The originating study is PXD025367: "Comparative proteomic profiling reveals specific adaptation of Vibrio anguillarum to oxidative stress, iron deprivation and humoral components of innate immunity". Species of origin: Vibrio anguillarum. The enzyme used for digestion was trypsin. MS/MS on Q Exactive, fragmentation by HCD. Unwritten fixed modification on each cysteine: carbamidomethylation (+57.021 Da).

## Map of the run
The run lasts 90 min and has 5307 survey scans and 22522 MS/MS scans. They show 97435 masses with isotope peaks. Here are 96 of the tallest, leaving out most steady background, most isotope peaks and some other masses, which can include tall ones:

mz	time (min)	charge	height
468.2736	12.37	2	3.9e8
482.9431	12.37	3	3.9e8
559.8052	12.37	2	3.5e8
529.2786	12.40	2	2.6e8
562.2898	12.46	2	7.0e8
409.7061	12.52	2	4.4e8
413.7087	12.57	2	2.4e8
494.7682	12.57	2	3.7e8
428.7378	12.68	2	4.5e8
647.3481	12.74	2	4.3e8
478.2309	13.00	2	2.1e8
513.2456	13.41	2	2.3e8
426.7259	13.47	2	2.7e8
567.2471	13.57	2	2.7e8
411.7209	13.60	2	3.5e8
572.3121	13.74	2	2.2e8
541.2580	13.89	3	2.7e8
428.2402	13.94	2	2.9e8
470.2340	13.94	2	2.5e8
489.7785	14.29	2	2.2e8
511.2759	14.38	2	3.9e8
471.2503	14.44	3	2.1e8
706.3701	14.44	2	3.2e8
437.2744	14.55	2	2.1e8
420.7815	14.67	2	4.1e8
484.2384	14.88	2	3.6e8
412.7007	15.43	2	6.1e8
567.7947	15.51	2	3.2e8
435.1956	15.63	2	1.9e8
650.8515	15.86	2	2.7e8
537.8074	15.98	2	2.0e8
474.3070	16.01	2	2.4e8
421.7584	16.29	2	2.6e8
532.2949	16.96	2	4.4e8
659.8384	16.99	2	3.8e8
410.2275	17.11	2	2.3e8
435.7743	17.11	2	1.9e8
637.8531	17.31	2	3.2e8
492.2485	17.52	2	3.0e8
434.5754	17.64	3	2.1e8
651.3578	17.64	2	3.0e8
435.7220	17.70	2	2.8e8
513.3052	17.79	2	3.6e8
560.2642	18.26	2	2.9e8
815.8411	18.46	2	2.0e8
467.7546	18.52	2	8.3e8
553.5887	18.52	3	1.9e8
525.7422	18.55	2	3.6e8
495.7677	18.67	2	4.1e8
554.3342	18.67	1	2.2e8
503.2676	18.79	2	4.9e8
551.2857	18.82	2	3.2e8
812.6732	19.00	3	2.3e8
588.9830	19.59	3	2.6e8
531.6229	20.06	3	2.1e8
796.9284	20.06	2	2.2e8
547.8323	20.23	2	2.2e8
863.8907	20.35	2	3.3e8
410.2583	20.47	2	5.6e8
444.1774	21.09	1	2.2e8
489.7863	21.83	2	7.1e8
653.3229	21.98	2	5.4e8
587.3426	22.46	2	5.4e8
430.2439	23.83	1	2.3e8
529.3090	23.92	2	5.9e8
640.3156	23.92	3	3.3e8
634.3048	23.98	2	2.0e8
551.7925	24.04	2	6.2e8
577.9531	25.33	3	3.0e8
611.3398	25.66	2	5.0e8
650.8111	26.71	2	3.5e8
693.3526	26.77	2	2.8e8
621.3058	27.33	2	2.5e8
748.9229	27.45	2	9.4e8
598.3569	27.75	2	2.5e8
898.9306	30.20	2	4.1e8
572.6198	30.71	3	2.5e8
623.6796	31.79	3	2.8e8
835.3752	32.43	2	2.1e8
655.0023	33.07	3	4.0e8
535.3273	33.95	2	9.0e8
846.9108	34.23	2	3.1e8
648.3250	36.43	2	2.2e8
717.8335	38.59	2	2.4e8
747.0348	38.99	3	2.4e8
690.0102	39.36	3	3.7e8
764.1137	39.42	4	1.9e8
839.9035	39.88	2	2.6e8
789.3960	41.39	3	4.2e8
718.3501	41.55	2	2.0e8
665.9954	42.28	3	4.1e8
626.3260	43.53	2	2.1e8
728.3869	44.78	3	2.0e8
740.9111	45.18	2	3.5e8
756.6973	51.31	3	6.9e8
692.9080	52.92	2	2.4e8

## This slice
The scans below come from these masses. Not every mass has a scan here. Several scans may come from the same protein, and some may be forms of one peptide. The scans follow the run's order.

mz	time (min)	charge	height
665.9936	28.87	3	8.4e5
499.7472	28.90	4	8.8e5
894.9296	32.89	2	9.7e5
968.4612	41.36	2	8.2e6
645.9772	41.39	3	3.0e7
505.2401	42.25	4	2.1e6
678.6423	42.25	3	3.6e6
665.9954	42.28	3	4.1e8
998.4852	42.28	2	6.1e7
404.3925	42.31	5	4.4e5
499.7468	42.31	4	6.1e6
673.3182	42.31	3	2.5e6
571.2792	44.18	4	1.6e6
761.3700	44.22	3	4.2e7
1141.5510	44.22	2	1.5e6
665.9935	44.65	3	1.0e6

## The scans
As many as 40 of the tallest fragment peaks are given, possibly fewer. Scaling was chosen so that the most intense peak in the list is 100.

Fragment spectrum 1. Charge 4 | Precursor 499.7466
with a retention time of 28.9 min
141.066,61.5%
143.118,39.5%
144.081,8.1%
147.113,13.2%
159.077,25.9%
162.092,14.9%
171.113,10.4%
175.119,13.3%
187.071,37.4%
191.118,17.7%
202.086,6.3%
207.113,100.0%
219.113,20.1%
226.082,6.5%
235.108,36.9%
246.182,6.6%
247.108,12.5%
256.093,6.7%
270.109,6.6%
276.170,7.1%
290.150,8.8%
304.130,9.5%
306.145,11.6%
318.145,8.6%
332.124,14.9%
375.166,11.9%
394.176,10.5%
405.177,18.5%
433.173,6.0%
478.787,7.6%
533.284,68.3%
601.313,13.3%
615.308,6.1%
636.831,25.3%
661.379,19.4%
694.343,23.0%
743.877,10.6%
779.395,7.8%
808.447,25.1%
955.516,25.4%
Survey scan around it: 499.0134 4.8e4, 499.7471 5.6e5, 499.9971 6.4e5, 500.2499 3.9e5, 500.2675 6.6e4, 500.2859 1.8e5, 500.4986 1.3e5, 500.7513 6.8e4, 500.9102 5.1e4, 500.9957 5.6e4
Assignment: ADSFAVDATYFFKPNFR
Est. probability: 90%
Protein: Major outer membrane protein OmpU (ompU, Q8GD13)
Explained peaks:
533.284	y_4
187.071	b_2
159.077	a_2
955.516	y_7
636.831	y_10-H2O++
808.447	y_6
694.343	y_11-H2O++
661.379	y_5
175.119	y_1
601.313	y_9-H2O++
306.145	int. SFA
743.877	y_12-H2O++
779.395	y_13-H2O++
256.093	b_3-H2O

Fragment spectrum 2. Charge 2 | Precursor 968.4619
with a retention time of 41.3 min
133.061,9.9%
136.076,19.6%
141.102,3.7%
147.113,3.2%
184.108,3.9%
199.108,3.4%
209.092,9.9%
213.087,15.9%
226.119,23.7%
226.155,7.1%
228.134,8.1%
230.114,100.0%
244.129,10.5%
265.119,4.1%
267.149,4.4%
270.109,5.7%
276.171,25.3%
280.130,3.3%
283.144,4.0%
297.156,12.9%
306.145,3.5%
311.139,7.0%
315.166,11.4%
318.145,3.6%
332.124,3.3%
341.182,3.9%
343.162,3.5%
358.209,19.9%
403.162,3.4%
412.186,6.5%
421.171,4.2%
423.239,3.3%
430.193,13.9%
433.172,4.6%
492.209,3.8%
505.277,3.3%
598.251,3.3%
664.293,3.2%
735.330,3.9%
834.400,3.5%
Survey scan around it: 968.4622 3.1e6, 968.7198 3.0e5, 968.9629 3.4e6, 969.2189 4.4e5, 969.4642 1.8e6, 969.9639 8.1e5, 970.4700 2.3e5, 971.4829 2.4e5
Assignment: DKADSFAVDATYFFKPN
Est. probability: 99%
Protein: Major outer membrane protein OmpU (ompU, Q8GD13)
Explained peaks:
230.114	y_2
276.171	int. FK
226.119	b_2-H2O
358.209	y_3
136.076	immonium Y
213.087	y_2-NH3
430.193	b_4
297.156	b_3-H2O
315.166	b_3
244.129	b_2
133.061	y_1
226.155	int. KP
311.139	int. YF
412.186	b_4-H2O
421.171	int. ADSF
265.119	int. TY
283.144	int. YF-CO
341.182	y_3-NH3
735.330	b_7
834.400	b_8
306.145	int. SFA
423.239	int. FFK
505.277	y_4
664.293	b_6

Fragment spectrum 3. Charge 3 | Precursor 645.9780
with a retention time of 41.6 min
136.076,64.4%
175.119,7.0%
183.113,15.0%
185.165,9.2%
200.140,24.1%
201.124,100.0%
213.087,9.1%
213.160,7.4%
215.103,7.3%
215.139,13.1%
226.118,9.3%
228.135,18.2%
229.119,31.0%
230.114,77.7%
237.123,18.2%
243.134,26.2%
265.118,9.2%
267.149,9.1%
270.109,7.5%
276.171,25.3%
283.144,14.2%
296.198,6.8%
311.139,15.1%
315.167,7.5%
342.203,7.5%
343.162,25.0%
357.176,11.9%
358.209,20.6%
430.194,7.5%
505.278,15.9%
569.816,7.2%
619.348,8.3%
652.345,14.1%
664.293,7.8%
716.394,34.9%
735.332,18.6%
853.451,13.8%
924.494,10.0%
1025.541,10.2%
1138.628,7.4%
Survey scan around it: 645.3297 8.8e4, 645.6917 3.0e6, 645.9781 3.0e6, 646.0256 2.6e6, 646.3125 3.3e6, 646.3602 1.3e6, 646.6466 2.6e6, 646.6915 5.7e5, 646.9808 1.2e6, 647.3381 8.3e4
The same neutral mass as scan 2, in a different charge state and at about the same time. The peaks in common include that scan's b_3, b_4, b_6, b_7, y_2, y_3 and y_4.
Assignment: DKADSFAVDATYFFKPN
Est. probability: 99%
Protein: Major outer membrane protein OmpU (ompU, Q8GD13)
Explained peaks:
230.114	y_2
136.076	immonium Y
358.209	y_3
735.332	b_7
505.278	y_4
652.345	y_5
357.176	int. AVDA
226.118	b_2-H2O
213.087	y_2-NH3
664.293	b_6
315.167	b_3
430.194	b_4

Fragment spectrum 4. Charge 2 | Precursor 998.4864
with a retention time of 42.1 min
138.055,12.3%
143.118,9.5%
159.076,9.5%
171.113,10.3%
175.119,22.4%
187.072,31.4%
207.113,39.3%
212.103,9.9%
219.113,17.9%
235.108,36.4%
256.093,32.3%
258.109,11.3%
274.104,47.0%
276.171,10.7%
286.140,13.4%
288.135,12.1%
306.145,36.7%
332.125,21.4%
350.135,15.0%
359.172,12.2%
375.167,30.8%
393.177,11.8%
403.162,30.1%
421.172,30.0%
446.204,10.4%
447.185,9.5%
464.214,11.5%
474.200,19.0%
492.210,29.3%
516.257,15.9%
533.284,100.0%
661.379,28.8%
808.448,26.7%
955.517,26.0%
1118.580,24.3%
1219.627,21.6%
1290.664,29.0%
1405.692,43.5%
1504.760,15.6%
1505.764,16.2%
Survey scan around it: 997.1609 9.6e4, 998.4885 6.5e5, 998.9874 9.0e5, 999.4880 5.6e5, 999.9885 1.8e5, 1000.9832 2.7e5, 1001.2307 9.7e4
Same neutral mass as scan 1, in a different charge state, but 13 min later. Shared peaks include that scan's b_2, y_1, y_4, y_5, y_6 and y_7.
Assignment: ADSFAVDATYFFKPNFR
Est. probability: 99%
Protein: Major outer membrane protein OmpU (ompU, Q8GD13)
Explained peaks:
533.284	y_4
274.104	b_3
1405.692	y_11
207.113	int. SF-CO
306.145	int. SFA
235.108	int. SF
256.093	b_3-H2O
187.072	b_2
403.162	b_4-H2O
421.172	b_4
492.210	b_5
1290.664	y_10
661.379	y_5
808.448	y_6
955.517	y_7
1118.580	y_8
175.119	y_1
1219.627	y_9
332.125	int. DSF-H2O
474.200	b_5-H2O
219.113	int. FA
1505.764	y_12 isotope
516.257	y_4-NH3
1504.760	y_12
350.135	int. DSF
286.140	int. AVD
359.172	int. PNF
288.135	int. SFA-H2O
393.177	a_4
464.214	a_5
276.171	int. FK
171.113	int. AV
212.103	int. PN
143.118	int. AV-CO
159.076	a_2

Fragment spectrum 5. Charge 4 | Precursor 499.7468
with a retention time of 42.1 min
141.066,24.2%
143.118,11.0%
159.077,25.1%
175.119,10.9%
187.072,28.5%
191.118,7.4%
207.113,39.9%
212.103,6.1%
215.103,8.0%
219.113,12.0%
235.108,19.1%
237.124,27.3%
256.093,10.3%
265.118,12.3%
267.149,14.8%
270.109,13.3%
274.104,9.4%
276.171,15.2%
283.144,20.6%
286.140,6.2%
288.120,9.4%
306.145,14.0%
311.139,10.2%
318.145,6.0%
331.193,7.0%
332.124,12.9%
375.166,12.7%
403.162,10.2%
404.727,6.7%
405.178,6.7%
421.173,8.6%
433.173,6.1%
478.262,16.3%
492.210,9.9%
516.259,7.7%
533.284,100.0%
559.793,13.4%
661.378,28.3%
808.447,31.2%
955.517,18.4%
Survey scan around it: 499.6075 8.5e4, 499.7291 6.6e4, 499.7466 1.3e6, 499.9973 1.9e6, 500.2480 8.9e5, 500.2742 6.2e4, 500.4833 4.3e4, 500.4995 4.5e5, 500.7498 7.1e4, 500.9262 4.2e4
Same neutral mass as scan 4, in a different charge state and at about the same time. Recurring here: scan 4's b_3, b_4, b_5, y_1, y_4, y_5, y_6 and y_7.
Assignment: ADSFAVDATYFFKPNFR
Est. probability: 99%
Protein: Major outer membrane protein OmpU (ompU, Q8GD13)
Explained peaks:
533.284	y_4
207.113	int. SF-CO
808.447	y_6
187.072	b_2
661.378	y_5
237.124	int. TY-CO
159.077	a_2
283.144	int. YF-CO
235.108	int. SF
955.517	y_7
478.262	y_7++
276.171	int. FK
306.145	int. SFA
559.793	y_8++
270.109	int. DAT-H2O
265.118	int. TY
219.113	int. FA
175.119	y_1
256.093	b_3-H2O
403.162	b_4-H2O
311.139	int. YF
492.210	b_5
274.104	b_3
288.120	int. DAT
421.173	b_4
215.103	int. VD
516.259	y_4-NH3
191.118	int. FA-CO
331.193	y_5++
404.727	y_6++
286.140	int. AVD
212.103	int. PN

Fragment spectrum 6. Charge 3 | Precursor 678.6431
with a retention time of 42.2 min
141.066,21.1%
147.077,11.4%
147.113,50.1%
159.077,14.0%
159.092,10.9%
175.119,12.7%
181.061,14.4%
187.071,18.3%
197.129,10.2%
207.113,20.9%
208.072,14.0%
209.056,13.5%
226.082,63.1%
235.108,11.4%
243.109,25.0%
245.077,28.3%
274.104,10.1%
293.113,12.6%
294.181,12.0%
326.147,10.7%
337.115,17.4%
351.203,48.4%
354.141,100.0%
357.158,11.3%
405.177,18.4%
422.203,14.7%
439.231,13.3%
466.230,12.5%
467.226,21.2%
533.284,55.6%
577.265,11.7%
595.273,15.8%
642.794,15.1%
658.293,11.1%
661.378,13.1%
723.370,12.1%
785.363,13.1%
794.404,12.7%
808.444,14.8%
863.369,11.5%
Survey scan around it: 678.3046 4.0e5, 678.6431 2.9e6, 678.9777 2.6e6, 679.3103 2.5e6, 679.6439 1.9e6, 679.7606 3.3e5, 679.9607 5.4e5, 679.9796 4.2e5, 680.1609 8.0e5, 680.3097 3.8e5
Assignment: ADSFAVDATYFFKPNFR with a calcium ion in place of two protons (+37.947 Da) (unlocalised)
Est. probability: 40%
Lower-ranked matches: other (60%)
Protein: Major outer membrane protein OmpU (ompU, Q8GD13), if the peptide is right
Explained peaks:
533.284	y_4
187.071	b_2
808.444	y_6
159.077	a_2
661.378	y_5
175.119	y_1
274.104	b_3

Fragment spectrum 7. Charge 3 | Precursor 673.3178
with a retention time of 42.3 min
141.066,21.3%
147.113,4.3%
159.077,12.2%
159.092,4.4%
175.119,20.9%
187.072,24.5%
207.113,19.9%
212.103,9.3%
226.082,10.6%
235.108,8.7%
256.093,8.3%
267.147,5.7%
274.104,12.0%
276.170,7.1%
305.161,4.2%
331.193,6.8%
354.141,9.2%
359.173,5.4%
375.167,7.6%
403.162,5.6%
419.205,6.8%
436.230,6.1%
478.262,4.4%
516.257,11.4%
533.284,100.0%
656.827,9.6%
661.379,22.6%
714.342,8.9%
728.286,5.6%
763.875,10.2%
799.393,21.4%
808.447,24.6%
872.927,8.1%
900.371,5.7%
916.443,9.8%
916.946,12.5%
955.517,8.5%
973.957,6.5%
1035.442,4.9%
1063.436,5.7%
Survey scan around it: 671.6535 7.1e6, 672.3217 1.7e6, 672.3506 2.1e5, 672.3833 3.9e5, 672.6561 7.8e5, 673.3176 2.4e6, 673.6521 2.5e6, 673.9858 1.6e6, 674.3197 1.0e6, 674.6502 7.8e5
Compared with scan 4, this peptide measures about 21.97 Da heavier. Recurring here: scan 4's b_2, b_3, y_1, y_4, y_5, y_6 and y_7.
Assignment: ADSFAVDATYFFKPNFR with a sodium ion in place of a proton (+21.982 Da); the site is not settled
Est. probability: 90%
Protein: Major outer membrane protein OmpU (ompU, Q8GD13)
Explained peaks:
533.284	y_4
808.447	y_6
187.072	b_2
661.379	y_5
799.393	y_13++
175.119	y_1
207.113	int. SF-CO
916.946	y_15++ isotope
159.077	a_2
274.104	b_3
516.257	y_4-NH3
763.875	y_12++
916.443	y_15++
212.103	int. PN
714.342	y_11++
235.108	int. SF
955.517	y_7
256.093	b_3-H2O
872.927	y_14++
276.170	int. FK
331.193	y_5++
419.205	y_3-NH3
973.957	y_16++
436.230	y_3
267.147	y_4++
1063.436	b_10
900.371	b_9
728.286	b_7
403.162	b_4-H2O
359.173	int. PNF
1035.442	a_10
478.262	y_7++
305.161	y_2-NH3

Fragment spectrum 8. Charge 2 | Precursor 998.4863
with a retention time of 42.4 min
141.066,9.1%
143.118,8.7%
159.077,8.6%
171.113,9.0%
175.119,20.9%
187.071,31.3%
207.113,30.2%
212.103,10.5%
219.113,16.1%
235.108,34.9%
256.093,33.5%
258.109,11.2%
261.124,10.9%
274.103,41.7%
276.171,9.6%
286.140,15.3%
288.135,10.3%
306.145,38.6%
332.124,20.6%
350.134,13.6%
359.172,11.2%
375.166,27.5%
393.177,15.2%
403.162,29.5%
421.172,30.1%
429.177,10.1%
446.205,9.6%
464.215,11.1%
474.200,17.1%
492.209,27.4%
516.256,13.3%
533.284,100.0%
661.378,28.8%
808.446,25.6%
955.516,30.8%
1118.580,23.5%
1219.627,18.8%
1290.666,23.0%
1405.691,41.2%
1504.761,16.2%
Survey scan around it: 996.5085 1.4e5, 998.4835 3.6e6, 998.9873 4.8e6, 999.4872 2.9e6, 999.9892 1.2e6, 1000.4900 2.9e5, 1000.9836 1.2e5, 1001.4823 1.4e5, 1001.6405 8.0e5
The same neutral mass as scan 5, in a different charge state and at about the same time. Shared peaks include that scan's b_3, b_4, b_5, y_1, y_4, y_5, y_6 and y_7.
Assignment: ADSFAVDATYFFKPNFR
Est. probability: 99%
Protein: Major outer membrane protein OmpU (ompU, Q8GD13)
Explained peaks:
533.284	y_4
274.103	b_3
1405.691	y_11
306.145	int. SFA
235.108	int. SF
256.093	b_3-H2O
187.071	b_2
955.516	y_7
207.113	int. SF-CO
421.172	b_4
403.162	b_4-H2O
661.378	y_5
492.209	b_5
808.446	y_6
1118.580	y_8
1290.666	y_10
175.119	y_1
332.124	int. DSF-H2O
1219.627	y_9
474.200	b_5-H2O
1504.761	y_12
219.113	int. FA
286.140	int. AVD
393.177	a_4
350.134	int. DSF
516.256	y_4-NH3
359.172	int. PNF
464.215	a_5
212.103	int. PN
288.135	int. SFA-H2O
276.171	int. FK
171.113	int. AV
143.118	int. AV-CO
159.077	a_2

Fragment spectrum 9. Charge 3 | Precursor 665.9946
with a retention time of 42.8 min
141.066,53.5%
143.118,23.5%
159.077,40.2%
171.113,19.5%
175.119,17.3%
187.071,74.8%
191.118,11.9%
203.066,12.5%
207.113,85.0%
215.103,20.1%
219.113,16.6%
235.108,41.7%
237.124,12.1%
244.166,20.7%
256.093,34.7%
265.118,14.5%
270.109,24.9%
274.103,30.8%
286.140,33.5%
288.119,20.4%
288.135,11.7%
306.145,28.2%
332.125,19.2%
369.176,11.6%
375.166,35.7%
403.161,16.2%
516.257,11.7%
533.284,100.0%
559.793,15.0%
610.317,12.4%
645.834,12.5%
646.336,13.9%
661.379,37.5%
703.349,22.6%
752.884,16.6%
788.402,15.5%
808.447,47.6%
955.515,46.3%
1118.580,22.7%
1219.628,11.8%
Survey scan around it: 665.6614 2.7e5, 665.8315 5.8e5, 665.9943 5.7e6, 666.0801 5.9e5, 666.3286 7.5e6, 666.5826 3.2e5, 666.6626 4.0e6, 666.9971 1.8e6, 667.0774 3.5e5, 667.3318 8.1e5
Same neutral mass as scan 4, in a different charge state. Shared peaks include scan 4's b_3, y_1, y_4, y_5, y_6, y_7, y_8 and y_9.
Assignment: ADSFAVDATYFFKPNFR
Est. probability: 99%
Protein: Major outer membrane protein OmpU (ompU, Q8GD13)
Explained peaks:
533.284	y_4
207.113	int. SF-CO
187.071	b_2
808.447	y_6
955.515	y_7
235.108	int. SF
159.077	a_2
661.379	y_5
256.093	b_3-H2O
286.140	int. AVD
274.103	b_3
306.145	int. SFA
270.109	int. DAT-H2O
143.118	int. AV-CO
1118.580	y_8
703.349	y_11++
288.119	int. DAT
215.103	int. VD
171.113	int. AV
175.119	y_1
219.113	int. FA
752.884	y_12++
403.161	b_4-H2O
788.402	y_13++
559.793	y_8++
265.118	int. TY
646.336	y_10++ isotope
645.834	y_10++
203.066	int. DS
610.317	y_9++
237.124	int. TY-CO
191.118	int. FA-CO
1219.628	y_9
288.135	int. SFA-H2O
516.257	y_4-NH3

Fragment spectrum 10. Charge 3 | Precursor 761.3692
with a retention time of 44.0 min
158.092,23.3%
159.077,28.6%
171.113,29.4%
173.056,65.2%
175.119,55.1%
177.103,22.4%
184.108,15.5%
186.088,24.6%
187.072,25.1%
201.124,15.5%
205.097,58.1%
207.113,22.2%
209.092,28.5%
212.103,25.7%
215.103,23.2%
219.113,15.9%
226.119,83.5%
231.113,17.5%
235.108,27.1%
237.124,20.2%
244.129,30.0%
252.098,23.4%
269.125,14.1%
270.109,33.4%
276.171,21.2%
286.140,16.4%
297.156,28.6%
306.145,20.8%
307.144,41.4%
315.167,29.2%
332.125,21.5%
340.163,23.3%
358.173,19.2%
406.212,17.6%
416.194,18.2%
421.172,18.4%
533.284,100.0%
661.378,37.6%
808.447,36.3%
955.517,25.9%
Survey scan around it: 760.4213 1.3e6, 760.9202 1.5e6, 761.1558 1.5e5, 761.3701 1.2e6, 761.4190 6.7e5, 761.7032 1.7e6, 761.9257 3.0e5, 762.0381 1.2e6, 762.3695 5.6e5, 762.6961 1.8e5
Assignment: none found

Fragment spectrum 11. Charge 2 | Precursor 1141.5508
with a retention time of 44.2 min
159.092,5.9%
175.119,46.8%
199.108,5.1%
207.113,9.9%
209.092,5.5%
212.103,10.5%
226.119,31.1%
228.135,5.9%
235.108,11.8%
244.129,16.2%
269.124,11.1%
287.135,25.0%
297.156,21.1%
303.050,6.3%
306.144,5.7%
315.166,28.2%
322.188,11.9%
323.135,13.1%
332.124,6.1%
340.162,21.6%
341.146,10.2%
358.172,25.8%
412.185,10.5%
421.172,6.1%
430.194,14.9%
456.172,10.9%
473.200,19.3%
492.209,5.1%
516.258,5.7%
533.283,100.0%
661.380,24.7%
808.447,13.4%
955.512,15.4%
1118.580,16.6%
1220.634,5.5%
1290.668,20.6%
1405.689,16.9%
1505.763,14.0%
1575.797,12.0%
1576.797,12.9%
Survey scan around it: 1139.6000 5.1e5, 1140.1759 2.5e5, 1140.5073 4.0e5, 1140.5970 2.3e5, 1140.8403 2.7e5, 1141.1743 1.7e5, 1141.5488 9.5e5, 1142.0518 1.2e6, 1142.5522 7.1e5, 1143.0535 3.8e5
Compared with scan 9, this peptide measures about 286.13 Da heavier. Recurring here: that scan's y_1, y_4, y_5, y_6, y_7 and y_8. Shifted by that mass: scan 9's b_2 to 473.200 (b_4 here).
Assignment: (+43.01)-DKADSFAVDATYFFKPNFR
Est. probability: 85%
Lower-ranked matches: other (15%)
Protein: Major outer membrane protein OmpU (ompU, Q8GD13)
Explained peaks:
533.283	y_4
175.119	y_1
315.166	int. KAD
358.172	b_3
287.135	b_2
661.380	y_5
340.162	b_3-H2O
1290.668	y_10
473.200	b_4
1405.689	y_11
1118.580	y_8
955.512	y_7
808.447	y_6
1576.797	y_13 isotope
1575.797	y_13
322.188	y_2
235.108	int. SF
269.124	b_2-H2O
456.172	b_4-NH3
412.185	int. TYF
212.103	int. PN
341.146	b_3-NH3
207.113	int. SF-CO
421.172	int. ADSF
516.258	y_4-NH3
306.144	int. SFA

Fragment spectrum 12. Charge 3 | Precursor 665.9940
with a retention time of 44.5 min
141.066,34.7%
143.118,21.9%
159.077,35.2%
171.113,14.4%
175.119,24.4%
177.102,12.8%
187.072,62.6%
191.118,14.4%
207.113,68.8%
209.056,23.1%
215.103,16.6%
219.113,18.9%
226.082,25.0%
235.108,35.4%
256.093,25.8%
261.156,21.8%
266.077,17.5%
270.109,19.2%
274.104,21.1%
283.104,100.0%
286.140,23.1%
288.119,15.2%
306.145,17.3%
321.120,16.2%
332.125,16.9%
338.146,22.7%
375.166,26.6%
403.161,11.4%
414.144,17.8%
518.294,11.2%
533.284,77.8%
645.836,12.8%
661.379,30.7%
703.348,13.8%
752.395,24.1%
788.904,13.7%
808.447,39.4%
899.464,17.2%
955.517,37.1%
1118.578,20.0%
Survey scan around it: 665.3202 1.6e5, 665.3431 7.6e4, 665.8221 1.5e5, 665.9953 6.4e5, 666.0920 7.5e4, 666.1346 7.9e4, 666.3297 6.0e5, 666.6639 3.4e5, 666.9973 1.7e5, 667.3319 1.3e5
Same precursor as scan 9, but 2 min later. Recurring here: scan 9's y_1, y_4, y_5, y_6, y_7, y_8, y_10++ and y_11++.
Assignment: ADSFAVDATYFFKPNFR
Est. probability: 99%
Protein: Major outer membrane protein OmpU (ompU, Q8GD13)
Explained peaks:
533.284	y_4
187.072	b_2
808.447	y_6
955.517	y_7
159.077	a_2
661.379	y_5
256.093	b_3-H2O
175.119	y_1
286.140	int. AVD
274.104	b_3
1118.578	y_8
270.109	int. DAT-H2O
306.145	int. SFA
288.119	int. DAT
703.348	y_11++
645.836	y_10++
403.161	b_4-H2O

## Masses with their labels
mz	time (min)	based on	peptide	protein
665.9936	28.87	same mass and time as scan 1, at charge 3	ADSFAVDATYFFKPNFR	ompU
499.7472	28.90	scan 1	ADSFAVDATYFFKPNFR	ompU
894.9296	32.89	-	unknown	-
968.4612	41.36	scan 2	DKADSFAVDATYFFKPN	ompU
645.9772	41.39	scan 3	DKADSFAVDATYFFKPN	ompU
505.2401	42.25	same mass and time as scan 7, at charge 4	ADSFAVDATYFFKPNFR with a sodium ion in place of a proton (+21.982 Da); the site is not settled	ompU
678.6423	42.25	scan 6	ADSFAVDATYFFKPNFR with a calcium ion in place of two protons (+37.947 Da); the site is not settled (only a guess)	ompU, if the peptide is right
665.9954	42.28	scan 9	ADSFAVDATYFFKPNFR	ompU
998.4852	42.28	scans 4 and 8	ADSFAVDATYFFKPNFR	ompU
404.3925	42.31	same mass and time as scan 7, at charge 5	ADSFAVDATYFFKPNFR plus a sodium ion in place of a proton (+21.982 Da), site not determined	ompU
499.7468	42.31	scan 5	ADSFAVDATYFFKPNFR	ompU
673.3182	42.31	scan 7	ADSFAVDATYFFKPNFR plus a sodium ion in place of a proton (+21.982 Da), site not determined	ompU
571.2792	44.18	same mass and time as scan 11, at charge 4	(+43.01)-DKADSFAVDATYFFKPNFR	ompU
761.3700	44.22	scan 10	unknown	-
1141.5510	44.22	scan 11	(+43.01)-DKADSFAVDATYFFKPNFR	ompU
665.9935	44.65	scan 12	ADSFAVDATYFFKPNFR	ompU

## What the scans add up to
- Scans 1, 2, 3, 4, 5, 7, 8, 9, 11 and 12: 3 peptides of Major outer membrane protein OmpU (ompU, Q8GD13). These scans cover residues 280-298 of its 330 residues. Scan 6 may belong here too.